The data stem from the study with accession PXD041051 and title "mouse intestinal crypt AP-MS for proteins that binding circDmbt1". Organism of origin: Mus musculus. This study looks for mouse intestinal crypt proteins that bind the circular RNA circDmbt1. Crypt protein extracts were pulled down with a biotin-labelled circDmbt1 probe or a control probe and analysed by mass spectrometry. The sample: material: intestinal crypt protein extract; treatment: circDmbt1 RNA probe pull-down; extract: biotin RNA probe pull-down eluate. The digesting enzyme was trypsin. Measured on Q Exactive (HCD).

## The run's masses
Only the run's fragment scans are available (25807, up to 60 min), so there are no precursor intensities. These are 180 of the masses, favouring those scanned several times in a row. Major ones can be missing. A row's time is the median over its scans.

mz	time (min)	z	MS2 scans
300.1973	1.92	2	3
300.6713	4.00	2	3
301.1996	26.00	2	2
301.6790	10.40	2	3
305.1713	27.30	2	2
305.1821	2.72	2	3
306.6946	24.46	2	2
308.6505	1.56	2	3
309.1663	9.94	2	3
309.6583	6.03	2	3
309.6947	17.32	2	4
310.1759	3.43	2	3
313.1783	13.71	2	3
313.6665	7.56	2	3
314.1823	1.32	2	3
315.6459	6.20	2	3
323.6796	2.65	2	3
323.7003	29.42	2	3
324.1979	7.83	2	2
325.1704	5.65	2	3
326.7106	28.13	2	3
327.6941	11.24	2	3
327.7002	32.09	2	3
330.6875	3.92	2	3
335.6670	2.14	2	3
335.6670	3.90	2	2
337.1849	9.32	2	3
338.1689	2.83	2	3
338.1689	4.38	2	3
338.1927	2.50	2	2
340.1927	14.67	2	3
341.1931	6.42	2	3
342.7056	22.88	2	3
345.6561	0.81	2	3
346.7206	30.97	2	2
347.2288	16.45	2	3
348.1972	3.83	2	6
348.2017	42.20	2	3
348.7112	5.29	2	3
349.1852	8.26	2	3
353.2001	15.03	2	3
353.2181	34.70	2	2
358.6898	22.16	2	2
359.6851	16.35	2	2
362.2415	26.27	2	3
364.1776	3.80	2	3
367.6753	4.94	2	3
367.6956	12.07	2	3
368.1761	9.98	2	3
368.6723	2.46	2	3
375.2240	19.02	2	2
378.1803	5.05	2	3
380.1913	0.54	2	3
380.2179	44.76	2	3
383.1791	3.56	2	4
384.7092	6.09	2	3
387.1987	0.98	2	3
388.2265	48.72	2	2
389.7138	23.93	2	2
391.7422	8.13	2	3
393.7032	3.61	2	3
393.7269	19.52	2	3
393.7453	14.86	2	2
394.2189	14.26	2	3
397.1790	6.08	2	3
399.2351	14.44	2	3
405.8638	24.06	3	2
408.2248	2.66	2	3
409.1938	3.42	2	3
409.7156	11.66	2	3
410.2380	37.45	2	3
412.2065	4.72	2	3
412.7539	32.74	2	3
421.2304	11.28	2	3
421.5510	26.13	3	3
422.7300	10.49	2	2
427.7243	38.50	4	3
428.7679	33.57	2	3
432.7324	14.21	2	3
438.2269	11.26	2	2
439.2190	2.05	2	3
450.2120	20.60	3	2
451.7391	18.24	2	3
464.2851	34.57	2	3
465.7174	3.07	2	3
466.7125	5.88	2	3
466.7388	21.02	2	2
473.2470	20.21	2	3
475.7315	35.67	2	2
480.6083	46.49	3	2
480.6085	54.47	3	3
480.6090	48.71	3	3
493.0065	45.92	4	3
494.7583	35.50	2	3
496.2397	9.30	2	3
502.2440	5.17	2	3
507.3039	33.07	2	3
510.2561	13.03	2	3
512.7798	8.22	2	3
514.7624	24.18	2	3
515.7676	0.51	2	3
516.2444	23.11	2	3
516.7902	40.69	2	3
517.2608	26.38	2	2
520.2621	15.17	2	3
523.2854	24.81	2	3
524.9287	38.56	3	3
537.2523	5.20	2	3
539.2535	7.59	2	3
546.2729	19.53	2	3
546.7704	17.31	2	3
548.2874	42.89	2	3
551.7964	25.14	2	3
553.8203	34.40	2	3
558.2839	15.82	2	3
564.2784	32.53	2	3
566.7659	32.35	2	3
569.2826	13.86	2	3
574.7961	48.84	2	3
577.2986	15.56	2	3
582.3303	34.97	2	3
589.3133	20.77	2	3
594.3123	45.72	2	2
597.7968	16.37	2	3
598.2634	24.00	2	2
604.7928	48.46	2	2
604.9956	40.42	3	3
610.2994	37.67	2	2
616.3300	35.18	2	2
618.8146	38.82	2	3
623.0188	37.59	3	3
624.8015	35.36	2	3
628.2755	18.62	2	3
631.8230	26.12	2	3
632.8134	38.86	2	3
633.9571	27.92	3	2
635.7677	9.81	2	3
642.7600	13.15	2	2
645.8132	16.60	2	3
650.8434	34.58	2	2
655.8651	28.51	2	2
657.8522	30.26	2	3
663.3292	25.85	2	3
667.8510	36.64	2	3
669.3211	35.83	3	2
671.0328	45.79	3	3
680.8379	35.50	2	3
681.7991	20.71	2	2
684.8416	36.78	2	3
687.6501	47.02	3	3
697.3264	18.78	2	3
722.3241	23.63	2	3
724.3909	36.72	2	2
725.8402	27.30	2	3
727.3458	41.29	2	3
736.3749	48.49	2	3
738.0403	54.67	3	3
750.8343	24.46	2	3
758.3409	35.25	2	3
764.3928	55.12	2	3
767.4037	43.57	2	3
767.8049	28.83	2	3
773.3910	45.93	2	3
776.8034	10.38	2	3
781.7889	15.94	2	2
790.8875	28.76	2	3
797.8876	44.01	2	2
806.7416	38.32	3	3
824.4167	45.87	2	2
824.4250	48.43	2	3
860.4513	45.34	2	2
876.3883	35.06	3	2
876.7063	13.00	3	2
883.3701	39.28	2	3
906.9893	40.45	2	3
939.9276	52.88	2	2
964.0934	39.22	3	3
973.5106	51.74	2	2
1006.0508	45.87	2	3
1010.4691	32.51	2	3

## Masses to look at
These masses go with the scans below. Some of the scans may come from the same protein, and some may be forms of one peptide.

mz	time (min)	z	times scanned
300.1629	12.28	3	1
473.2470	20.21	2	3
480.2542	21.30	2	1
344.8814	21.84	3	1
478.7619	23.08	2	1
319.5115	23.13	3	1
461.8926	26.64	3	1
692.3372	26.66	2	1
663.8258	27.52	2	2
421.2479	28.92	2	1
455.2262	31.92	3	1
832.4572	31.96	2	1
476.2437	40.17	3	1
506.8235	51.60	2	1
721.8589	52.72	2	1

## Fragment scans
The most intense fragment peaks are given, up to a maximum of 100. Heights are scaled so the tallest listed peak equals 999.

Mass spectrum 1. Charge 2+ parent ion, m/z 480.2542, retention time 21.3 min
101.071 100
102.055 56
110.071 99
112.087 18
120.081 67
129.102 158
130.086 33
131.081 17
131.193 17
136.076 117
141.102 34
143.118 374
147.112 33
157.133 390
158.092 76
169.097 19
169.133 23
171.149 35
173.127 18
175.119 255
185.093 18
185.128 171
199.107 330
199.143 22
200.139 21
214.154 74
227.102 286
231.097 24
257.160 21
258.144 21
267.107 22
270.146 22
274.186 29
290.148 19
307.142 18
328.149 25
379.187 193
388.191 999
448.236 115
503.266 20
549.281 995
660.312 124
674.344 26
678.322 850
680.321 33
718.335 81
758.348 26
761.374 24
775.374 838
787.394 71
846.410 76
Rank 1: LAPETC(+71.04)VR (90%)
Fragment ions: y6^2 = 388.191 | y4 = 549.281 | y5 = 678.322 | y6 = 775.374 | a2 = 157.133 | int(PE-28) = 199.107 | int(PE) = 227.102 | y1 = 175.119 | y6-18^2 = 379.187 | b2 = 185.128 | y5-18 = 660.312 | y3 = 448.236 | y7 = 846.410 | y1-17 = 158.092 | imm E = 102.055 | int(AP-28) = 141.102 | y2 = 274.186 | y6-17 = 758.348 | int(PET) = 328.149 | int(ET) = 231.097 | y2-17 = 257.160 | int(AP) = 169.097 | imm R-17 = 112.087

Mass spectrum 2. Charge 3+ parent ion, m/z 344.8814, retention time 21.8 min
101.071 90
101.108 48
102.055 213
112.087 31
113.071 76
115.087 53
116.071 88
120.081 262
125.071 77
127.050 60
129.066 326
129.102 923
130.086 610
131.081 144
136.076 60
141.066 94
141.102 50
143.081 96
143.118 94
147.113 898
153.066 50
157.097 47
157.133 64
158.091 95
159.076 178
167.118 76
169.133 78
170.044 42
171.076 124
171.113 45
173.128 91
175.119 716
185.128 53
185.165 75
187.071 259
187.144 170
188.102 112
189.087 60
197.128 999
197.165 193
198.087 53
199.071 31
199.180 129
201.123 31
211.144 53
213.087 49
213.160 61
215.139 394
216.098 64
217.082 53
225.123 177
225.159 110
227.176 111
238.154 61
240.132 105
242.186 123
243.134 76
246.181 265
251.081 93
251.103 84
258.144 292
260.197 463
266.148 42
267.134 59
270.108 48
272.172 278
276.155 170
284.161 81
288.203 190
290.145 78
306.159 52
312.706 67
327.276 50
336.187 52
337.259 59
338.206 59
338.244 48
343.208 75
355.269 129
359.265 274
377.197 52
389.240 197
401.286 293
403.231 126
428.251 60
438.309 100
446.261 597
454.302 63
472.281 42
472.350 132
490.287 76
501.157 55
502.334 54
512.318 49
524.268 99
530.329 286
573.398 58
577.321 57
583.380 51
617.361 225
Rank 1: KIITSTLEK (99%)
Fragment ions: y1-18 = 129.102 | y1 = 147.113 | y1-17 = 130.086 | y2-18 = 258.144 | imm E = 102.055 | y3 = 389.240 | y2 = 276.155 | b3 = 355.269 | b2 = 242.186 | b2-17 = 225.159 | b4-18 = 438.309 | b3-18^2 = 169.133 | y4 = 490.287 | b3-18 = 337.259 | y5 = 577.321 | a3 = 327.276 | a1 = 101.108 | b3-17 = 338.244 | y4-18 = 472.281

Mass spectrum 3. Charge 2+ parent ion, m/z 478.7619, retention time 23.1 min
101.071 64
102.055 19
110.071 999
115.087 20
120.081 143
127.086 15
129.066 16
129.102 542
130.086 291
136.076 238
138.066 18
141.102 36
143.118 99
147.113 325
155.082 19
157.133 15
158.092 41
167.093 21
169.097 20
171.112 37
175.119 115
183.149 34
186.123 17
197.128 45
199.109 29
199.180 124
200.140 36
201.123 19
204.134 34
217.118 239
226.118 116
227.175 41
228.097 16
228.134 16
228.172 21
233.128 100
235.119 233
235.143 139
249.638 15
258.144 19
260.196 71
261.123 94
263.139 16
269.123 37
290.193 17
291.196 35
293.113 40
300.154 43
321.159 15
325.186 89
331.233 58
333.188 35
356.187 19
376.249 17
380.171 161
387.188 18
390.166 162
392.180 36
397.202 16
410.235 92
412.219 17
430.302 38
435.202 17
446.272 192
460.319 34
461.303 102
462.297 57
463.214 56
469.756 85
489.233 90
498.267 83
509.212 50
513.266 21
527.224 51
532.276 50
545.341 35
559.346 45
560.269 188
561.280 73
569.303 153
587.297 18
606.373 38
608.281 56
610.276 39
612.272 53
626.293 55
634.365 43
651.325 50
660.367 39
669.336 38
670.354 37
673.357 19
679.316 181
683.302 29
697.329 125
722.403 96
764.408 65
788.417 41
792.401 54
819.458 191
Rank 1: HPYEVAIK (99%)
Fragment ions: imm H = 110.071 | y1-18 = 129.102 | y1 = 147.113 | y1-17 = 130.086 | imm Y = 136.076 | b2 = 235.119 | y7 = 819.458 | int(PYEVA) = 560.269 | b6-18 = 679.316 | int(PYE) = 390.166 | b3-18 = 380.171 | b6 = 697.329 | int(PY-28) = 233.128 | int(VA-28) = 143.118 | y6 = 722.403 | int(PY) = 261.123 | y7^2 = 410.235 | int(PYEV) = 489.233 | p-18^2 = 469.756 | y2 = 260.196 | y3 = 331.233 | b5-18 = 608.281 | b5 = 626.293 | b7-18 = 792.401 | b4 = 527.224 | b4-18 = 509.212 | y5 = 559.346 | int(EVA) = 300.154 | int(YE) = 293.113 | a6 = 669.336 | y4 = 430.302 | int(VA) = 171.112 | int(YEV) = 392.180 | int(PYEVAI) = 673.357 | imm E = 102.055

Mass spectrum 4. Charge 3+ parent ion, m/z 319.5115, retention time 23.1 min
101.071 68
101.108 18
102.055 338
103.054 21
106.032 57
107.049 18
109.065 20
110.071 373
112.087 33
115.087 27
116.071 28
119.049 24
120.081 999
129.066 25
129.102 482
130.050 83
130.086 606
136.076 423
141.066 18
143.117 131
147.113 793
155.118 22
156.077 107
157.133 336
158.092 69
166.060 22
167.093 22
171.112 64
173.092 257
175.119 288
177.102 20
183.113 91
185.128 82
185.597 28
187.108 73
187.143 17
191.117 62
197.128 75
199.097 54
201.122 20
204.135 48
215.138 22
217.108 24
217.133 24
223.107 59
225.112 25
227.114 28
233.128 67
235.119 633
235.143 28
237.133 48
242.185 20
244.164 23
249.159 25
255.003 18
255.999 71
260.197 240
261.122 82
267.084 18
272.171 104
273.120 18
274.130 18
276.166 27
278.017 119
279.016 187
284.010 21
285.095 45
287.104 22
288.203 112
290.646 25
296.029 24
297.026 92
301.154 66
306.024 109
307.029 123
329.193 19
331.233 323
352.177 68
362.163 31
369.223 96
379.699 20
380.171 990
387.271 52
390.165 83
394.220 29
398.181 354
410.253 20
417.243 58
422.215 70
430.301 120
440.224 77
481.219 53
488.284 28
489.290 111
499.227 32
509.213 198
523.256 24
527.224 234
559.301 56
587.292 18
Same neutral mass as scan 3, at another charge and at about the same time. The peaks in common include that scan's b2, b4, y1, y2, y3 and y4.
Rank 1: HPYEVAIK (99%)
Fragment ions: b3-18 = 380.171 | y1 = 147.113 | b2 = 235.119 | y1-17 = 130.086 | y1-18 = 129.102 | imm Y = 136.076 | imm H = 110.071 | b3 = 398.181 | imm E = 102.055 | int(AI-28) = 157.133 | y3 = 331.233 | y2 = 260.197 | b4 = 527.224 | b4-18 = 509.213 | int(VA-28) = 143.117 | y4 = 430.301 | int(PYE) = 390.165 | int(PY) = 261.122 | int(AI) = 185.128 | int(PY-28) = 233.128 | int(VA) = 171.112 | a4 = 499.227 | b2-18 = 217.108 | y2-18 = 242.185 | imm K = 101.108

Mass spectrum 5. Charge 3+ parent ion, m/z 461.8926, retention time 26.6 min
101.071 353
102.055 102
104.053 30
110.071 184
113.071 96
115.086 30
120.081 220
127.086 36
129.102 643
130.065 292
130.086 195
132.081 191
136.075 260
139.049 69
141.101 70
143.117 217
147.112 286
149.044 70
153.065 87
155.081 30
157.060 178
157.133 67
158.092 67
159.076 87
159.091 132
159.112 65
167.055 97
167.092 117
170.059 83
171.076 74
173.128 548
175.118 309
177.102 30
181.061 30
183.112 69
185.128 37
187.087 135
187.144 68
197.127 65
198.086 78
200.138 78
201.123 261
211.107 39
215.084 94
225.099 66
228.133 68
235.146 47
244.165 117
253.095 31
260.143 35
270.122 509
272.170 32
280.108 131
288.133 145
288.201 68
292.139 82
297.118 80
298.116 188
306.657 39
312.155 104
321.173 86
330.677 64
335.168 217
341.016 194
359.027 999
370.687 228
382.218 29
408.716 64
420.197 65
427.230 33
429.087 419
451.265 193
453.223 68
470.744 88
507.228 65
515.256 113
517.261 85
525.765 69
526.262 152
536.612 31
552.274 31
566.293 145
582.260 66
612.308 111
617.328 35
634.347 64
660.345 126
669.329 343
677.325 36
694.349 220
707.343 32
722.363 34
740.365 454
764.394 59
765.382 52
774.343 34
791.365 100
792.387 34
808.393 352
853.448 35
Rank 1: EWQSLAGPH(+57.02)SSK (90%)
Fragment ions: y1-18 = 129.102 | y7 = 740.365 | imm Q = 101.071 | y6 = 669.329 | y1 = 147.112 | y7^2 = 370.687 | y6^2 = 335.168 | y1-17 = 130.086 | b2-18 = 298.116 | imm H = 110.071 | y10-17^2 = 526.262 | a2 = 288.133 | imm W = 159.091 | y4 = 515.256 | y5 = 612.308 | a1 = 102.055 | y9^2 = 470.744 | y3 = 321.173 | y10-18^2 = 525.765 | int(AGPH(+57.02)) = 420.197 | y5^2 = 306.657 | y8 = 853.448 | y8^2 = 427.230

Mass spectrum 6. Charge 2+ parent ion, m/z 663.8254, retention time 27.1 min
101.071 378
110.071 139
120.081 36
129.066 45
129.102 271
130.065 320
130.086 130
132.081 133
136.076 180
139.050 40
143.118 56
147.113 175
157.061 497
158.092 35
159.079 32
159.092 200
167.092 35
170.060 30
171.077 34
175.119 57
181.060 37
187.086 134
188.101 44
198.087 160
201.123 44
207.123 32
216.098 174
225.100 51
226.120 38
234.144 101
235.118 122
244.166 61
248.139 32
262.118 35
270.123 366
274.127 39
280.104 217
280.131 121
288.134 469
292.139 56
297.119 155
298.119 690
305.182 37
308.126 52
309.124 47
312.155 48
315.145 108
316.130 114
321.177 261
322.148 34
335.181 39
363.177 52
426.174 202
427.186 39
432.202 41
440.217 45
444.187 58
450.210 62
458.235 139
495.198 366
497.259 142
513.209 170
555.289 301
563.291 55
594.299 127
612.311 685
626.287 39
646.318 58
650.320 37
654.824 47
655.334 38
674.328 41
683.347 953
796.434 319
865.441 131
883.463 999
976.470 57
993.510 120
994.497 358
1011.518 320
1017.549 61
Compared with scan 5, this peptide measures about 57.02 Da lighter. Recurring here: scan 5's y1 and y3. Moved by the same mass: scan 5's y4 to 458.235, y5 to 555.289, y6 to 612.311, y7 to 683.347, y8 to 796.434.
Rank 1: EWQSLAGPHSSK (99%)
Fragment ions: y9 = 883.463 | y7 = 683.347 | b2-18 = 298.119 | y6 = 612.311 | a2 = 288.134 | imm Q = 101.071 | y10-17 = 994.497 | y10 = 1011.518 | y8 = 796.434 | y5 = 555.289 | y1-18 = 129.102 | y3 = 321.177 | b3-18 = 426.174 | imm W = 159.092 | y1 = 147.113 | int(QS) = 216.098 | b4-18 = 513.209 | int(QS-18) = 198.087 | y10-18^2 = 497.259 | y4 = 458.235 | imm H = 110.071 | y1-17 = 130.086 | y6-18 = 594.299 | int(PH) = 235.118 | y10-18 = 993.510 | b2 = 316.130 | int(WQ) = 315.145 | y2 = 234.144 | b3 = 444.187 | int(GPH) = 292.139 | int(AGPH) = 363.177 | int(HS) = 225.100 | p-18^2 = 654.824 | int(AG) = 129.066 | int(QS-28) = 188.101 | int(SL) = 201.123 | b5-18 = 626.287 | int(AGP) = 226.120 | int(PH-28) = 207.123

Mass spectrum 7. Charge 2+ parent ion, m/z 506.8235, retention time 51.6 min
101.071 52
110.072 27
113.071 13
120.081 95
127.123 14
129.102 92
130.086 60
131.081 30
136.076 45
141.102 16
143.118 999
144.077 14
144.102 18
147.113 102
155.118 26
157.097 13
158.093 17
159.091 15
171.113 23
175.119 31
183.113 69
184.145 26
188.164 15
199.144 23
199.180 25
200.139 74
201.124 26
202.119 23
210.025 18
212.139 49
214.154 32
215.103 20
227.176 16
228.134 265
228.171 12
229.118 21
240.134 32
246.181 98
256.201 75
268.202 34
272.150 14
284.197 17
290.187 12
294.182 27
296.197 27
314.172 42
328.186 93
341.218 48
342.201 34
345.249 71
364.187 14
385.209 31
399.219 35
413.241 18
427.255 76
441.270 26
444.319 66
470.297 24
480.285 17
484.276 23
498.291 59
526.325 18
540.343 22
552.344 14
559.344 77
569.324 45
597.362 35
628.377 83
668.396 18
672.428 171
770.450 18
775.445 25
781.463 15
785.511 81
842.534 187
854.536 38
Rank 1: (+57.02)-LGILDVVVK (90%)
Fragment ions: a1 = 143.118 | b2 = 228.134 | y8 = 842.534 | y6 = 672.428 | y1 = 147.113 | y2 = 246.181 | int(LDV) = 328.186 | y1-18 = 129.102 | y7 = 785.511 | y5 = 559.344 | int(LDVV) = 427.255 | a2 = 200.139 | y3 = 345.249 | y4 = 444.319 | y1-17 = 130.086 | b3 = 341.218 | b5 = 569.324 | int(DVV) = 314.172 | int(ILD) = 342.201 | int(ILDV) = 441.270 | int(LD-28) = 201.124 | int(IL-28) = 199.180 | b1 = 171.113 | int(VV) = 199.144 | int(LD) = 229.118 | int(DV) = 215.103 | int(DVVV) = 413.241 | b6 = 668.396 | int(GIL) = 284.197 | int(IL) = 227.176 | y2-18 = 228.171

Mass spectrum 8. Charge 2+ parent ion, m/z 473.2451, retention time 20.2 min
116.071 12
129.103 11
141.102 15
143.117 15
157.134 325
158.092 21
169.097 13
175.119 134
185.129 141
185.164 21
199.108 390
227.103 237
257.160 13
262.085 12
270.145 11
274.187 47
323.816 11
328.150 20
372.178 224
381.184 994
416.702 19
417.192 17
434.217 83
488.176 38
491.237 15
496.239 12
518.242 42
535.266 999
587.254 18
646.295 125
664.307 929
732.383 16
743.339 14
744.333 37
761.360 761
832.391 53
Relative to scan 1, this peptide measures about 14.02 Da lighter. Recurring here: scan 1's b2, y1 and y2. Shifted by that mass, divided by the ion's charge: that scan's y3 to 434.217, y4 to 535.266, y5 to 664.307, y6 to 761.360, y6^2 to 381.184.
Rank 1: LAPETC(+57.02)VR (99%)
Fragment ions: y4 = 535.266 | y6^2 = 381.184 | y5 = 664.307 | y6 = 761.360 | int(PE-28) = 199.108 | a2 = 157.134 | int(PE) = 227.103 | y6-18^2 = 372.178 | b2 = 185.129 | y1 = 175.119 | y5-18 = 646.295 | y3 = 434.217 | y7 = 832.391 | y2 = 274.187 | y4-17 = 518.242 | int(PETC(+57.02)) = 488.176 | y6-17 = 744.333 | y1-17 = 158.092 | int(PET) = 328.150 | y7^2 = 416.702 | y3-17 = 417.192 | int(AP-28) = 141.102 | int(AP) = 169.097 | y2-17 = 257.160 | int(TC(+57.02)) = 262.085

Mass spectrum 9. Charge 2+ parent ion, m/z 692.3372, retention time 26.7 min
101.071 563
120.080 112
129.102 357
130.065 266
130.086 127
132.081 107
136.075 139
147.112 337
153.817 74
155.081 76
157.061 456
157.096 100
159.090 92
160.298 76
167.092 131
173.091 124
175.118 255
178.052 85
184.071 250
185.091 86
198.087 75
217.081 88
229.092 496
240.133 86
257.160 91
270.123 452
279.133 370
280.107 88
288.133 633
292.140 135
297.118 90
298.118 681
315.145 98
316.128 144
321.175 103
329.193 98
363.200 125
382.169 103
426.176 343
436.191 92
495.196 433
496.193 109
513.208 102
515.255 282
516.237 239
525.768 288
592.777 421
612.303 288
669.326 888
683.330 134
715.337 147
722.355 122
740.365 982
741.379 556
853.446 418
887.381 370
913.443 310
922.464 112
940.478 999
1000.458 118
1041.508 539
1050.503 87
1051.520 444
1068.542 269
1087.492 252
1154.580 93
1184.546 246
The same neutral mass as scan 5, in a different charge state and at about the same time. Recurring here: that scan's y1, y3, y4, y5, y6, y7 and y8.
Rank 1: EWQSLAGPH(+57.02)SSK (90%)
Fragment ions: y9 = 940.478 | y7 = 740.365 | y6 = 669.326 | b2-18 = 298.118 | a2 = 288.133 | imm Q = 101.071 | y10-17 = 1051.520 | y8 = 853.446 | y1-18 = 129.102 | b3-18 = 426.176 | y1 = 147.112 | y10-18^2 = 525.768 | y5 = 612.303 | y4 = 515.255 | y10 = 1068.542 | b6 = 715.337 | b2 = 316.128 | int(PH(+57.02)) = 292.140 | p-18^2 = 683.330 | y1-17 = 130.086 | y7-18 = 722.355 | y9-18 = 922.464 | y3 = 321.175 | b4-18 = 513.208 | int(WQ) = 315.145 | int(GPH(+57.02)S) = 436.191 | imm W = 159.090 | int(GP) = 155.081

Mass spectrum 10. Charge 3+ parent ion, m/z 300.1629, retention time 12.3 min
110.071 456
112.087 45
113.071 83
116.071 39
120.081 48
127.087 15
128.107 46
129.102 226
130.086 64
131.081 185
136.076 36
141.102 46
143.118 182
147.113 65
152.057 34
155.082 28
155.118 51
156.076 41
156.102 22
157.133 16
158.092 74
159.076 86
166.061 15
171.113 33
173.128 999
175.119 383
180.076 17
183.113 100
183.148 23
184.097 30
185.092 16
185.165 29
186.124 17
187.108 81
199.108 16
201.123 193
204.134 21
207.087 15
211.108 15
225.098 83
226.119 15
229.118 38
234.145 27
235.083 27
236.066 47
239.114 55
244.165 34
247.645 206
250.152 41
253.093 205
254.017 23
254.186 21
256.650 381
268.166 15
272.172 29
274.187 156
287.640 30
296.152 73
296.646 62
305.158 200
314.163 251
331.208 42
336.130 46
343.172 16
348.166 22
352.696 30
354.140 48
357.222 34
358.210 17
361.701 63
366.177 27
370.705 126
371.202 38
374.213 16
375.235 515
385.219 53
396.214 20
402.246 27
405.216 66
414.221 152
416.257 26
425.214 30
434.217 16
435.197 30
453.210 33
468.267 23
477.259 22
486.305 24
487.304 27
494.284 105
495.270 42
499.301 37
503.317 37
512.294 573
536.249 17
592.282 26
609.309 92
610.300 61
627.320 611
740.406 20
Rank 1: ASLDHTVR (99%)
Fragment ions: int(SL-28) = 173.128 | y5 = 627.320 | y4 = 512.294 | y3 = 375.235 | imm H = 110.071 | y1 = 175.119 | y4^2 = 256.650 | y5^2 = 314.163 | y4-18^2 = 247.645 | int(DH) = 253.093 | y5-18^2 = 305.158 | int(SL) = 201.123 | a2 = 131.081 | y2 = 274.187 | y7^2 = 414.221 | y6^2 = 370.705 | y4-18 = 494.284 | int(SL-18) = 183.113 | y5-18 = 609.309 | b2 = 159.076 | int(DH-28) = 225.098 | y1-17 = 158.092 | y7-18^2 = 405.216 | y6-18^2 = 361.701 | int(HT) = 239.114 | int(DHT) = 354.140 | int(DHT-18) = 336.130 | imm R-17 = 112.087 | y4-17 = 495.270 | int(LD) = 229.118 | y3-18 = 357.222 | a3 = 244.165 | int(SLDH) = 453.210 | int(LDH) = 366.177 | y6 = 740.406 | y3-17 = 358.210

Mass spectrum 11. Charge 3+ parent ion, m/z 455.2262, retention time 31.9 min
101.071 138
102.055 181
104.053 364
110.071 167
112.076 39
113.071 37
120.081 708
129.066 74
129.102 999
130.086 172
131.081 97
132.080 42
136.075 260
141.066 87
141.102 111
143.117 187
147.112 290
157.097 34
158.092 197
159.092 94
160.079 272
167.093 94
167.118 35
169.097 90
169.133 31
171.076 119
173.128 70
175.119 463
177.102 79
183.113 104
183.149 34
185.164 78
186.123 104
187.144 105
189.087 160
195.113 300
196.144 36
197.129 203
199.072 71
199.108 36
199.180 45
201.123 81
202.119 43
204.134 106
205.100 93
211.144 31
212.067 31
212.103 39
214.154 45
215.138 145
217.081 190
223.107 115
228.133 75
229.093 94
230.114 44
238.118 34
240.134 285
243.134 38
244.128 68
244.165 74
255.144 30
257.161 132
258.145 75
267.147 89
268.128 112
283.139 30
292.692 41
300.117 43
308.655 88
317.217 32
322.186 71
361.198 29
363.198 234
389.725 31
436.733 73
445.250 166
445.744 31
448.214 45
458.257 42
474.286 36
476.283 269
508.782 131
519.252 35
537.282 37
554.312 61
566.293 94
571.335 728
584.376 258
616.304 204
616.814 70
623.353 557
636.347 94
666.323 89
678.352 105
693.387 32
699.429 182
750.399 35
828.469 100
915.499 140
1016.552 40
Rank 1: MTDTSEKPLWR (99%)
Fragment ions: y4 = 571.335 | y1 = 175.119 | imm M = 104.053 | y1-17 = 158.092 | y5 = 699.429 | imm E = 102.055 | y7 = 915.499 | y8^2 = 508.782 | y6 = 828.469 | imm W = 159.092 | y9^2 = 566.293 | a2 = 205.100 | y10^2 = 616.814 | y4-17 = 554.312 | y7^2 = 458.257 | y8 = 1016.552 | y3 = 474.286 | y2 = 361.198

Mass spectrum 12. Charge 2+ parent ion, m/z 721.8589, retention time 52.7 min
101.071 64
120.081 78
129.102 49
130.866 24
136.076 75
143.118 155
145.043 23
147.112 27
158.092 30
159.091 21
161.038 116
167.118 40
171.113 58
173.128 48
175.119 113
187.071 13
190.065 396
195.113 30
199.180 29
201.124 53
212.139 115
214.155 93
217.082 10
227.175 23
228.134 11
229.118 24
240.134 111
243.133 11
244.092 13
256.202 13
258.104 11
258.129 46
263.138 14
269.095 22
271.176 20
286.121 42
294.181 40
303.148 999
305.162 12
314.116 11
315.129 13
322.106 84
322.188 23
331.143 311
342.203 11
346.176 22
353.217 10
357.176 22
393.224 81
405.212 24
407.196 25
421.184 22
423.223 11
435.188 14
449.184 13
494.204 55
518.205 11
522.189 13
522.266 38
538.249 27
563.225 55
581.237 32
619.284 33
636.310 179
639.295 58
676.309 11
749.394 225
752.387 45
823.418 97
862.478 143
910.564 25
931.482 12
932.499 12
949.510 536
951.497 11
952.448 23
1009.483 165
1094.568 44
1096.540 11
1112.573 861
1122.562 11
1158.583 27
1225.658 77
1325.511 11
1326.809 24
Rank 1: (+57.02)-C(+57.02)LYSLINEAFR (70%); or something else (30%)
Fragment ions: a2 = 303.148 | y9 = 1112.573 | y8 = 949.510 | a1 = 190.065 | b2 = 331.143 | y6 = 749.394 | y5 = 636.310 | y7 = 862.478 | y1 = 175.119 | y3 = 393.224 | imm F = 120.081 | y10 = 1225.658 | imm Y = 136.076 | b3 = 494.204 | b4-18 = 563.225 | int(SL) = 201.124 | int(SL-28) = 173.128 | y9-18 = 1094.568 | y4 = 522.266 | y5-17 = 619.284 | b4 = 581.237 | y1-17 = 158.092 | int(LI-28) = 199.180 | y2 = 322.188 | int(LI) = 227.175 | int(INE) = 357.176 | int(NEA) = 315.129 | int(NE) = 244.092 | y2-17 = 305.162 | b5-18 = 676.309 | int(IN) = 228.134

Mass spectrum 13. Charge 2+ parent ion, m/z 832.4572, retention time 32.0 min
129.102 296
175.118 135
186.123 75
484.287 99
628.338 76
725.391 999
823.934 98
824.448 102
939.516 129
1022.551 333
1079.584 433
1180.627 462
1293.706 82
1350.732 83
Rank 1: KGQGLTGPSLPPGTPTR (99%)
Fragment ions: y7 = 725.391 | y12 = 1180.627 | y11 = 1079.584 | y10 = 1022.551 | y1 = 175.118 | b10 = 939.516 | b5 = 484.287 | y14 = 1350.732 | y13 = 1293.706 | y6 = 628.338 | b2 = 186.123

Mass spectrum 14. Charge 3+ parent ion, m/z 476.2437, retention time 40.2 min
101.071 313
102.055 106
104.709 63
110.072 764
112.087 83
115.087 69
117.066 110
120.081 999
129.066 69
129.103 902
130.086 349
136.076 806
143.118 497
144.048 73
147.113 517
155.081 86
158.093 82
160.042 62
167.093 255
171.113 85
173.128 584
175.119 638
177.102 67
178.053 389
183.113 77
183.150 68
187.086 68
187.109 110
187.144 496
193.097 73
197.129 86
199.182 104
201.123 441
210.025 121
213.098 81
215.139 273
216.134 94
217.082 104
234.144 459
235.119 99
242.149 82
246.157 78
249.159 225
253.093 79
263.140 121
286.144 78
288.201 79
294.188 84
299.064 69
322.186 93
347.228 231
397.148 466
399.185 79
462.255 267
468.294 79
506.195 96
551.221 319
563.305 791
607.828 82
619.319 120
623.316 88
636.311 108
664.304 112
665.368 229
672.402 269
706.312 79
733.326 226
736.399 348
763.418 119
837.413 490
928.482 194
Rank 1: (+57.02)-SDHPGISITDLSK (35%); or SDH(+57.02)PGISITDLSK (35%); or something else (30%)
Too few site-determining ions to place the modification firmly.
Fragment ions, assuming the first: y1-18 = 129.103 | y5 = 563.305 | imm H = 110.072 | y1 = 147.113 | b3 = 397.148 | y2 = 234.144 | y1-17 = 130.086 | b5 = 551.221 | y4 = 462.255 | y3 = 347.228 | b7-18 = 733.326 | y7 = 763.418 | b6 = 664.304 | a1 = 117.066 | a6 = 636.311 | y2-18 = 216.134

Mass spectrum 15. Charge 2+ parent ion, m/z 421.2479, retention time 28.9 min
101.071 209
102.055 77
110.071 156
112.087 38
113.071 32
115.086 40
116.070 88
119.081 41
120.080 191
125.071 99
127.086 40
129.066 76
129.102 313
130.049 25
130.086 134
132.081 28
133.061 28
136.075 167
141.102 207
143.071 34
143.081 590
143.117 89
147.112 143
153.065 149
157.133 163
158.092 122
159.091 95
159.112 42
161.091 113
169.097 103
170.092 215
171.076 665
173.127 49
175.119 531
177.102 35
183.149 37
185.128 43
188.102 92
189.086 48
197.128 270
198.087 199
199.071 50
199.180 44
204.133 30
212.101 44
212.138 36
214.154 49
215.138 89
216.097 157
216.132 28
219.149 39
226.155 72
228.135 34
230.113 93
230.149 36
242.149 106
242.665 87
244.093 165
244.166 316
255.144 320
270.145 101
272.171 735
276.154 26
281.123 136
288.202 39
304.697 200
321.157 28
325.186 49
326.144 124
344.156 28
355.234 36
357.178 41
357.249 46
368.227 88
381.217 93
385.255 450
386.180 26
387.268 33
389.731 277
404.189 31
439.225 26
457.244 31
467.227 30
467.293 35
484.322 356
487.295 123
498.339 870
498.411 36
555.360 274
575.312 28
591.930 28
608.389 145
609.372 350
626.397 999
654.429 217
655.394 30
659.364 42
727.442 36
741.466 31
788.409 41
Rank 1: (+57.02)-GTQLLPR (85%); or something else (15%)
Fragment ions: y5 = 626.397 | y4 = 498.339 | y2 = 272.171 | y1 = 175.119 | y3 = 385.255 | y5-17 = 609.372 | y2-17 = 255.144 | imm Q = 101.071 | b2-18 = 198.087 | b2 = 216.097 | b3-18 = 326.144 | y1-17 = 158.092 | a2 = 188.102 | y3-17 = 368.227 | imm R-17 = 112.087 | y6 = 727.442 | int(QLL) = 355.234 | b4 = 457.244 | b3 = 344.156 | b4-18 = 439.225

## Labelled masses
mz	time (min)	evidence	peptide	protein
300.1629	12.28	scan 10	ASLDHTVR	Ehhadh
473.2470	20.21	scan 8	LAPETC(+57.02)VR	Ehhadh
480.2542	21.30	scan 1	LAPETC(+71.04)VR	Ehhadh
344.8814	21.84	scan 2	KIITSTLEK	Ehhadh
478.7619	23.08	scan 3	HPYEVAIK	Ehhadh
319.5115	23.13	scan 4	HPYEVAIK	Ehhadh
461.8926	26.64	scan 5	EWQSLAGPH(+57.02)SSK	Ehhadh
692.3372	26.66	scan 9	EWQSLAGPH(+57.02)SSK	Ehhadh
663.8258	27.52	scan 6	EWQSLAGPHSSK	Ehhadh
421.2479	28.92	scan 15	(+57.02)-GTQLLPR	Ehhadh
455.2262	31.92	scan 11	MTDTSEKPLWR	Slc5a1
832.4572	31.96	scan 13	KGQGLTGPSLPPGTPTR	Ehhadh
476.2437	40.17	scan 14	(+57.02)-SDHPGISITDLSK (only a guess)	Ssrp1, if the peptide is right
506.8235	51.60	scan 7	(+57.02)-LGILDVVVK	Ehhadh
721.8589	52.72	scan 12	(+57.02)-C(+57.02)LYSLINEAFR (uncertain)	Ehhadh, if the peptide is right

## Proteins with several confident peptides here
- Scans 1, 2, 3, 4, 5, 6, 7, 8, 9, 10, 13 and 15: 8 peptides of Peroxisomal bifunctional enzyme (Ehhadh, Q9DBM2). These scans cover residues 39-46, 133-139, 164-172, 226-233, 241-248, 336-344, 530-546 and 706-717 of its 718 residues. Scan 12 may belong here too.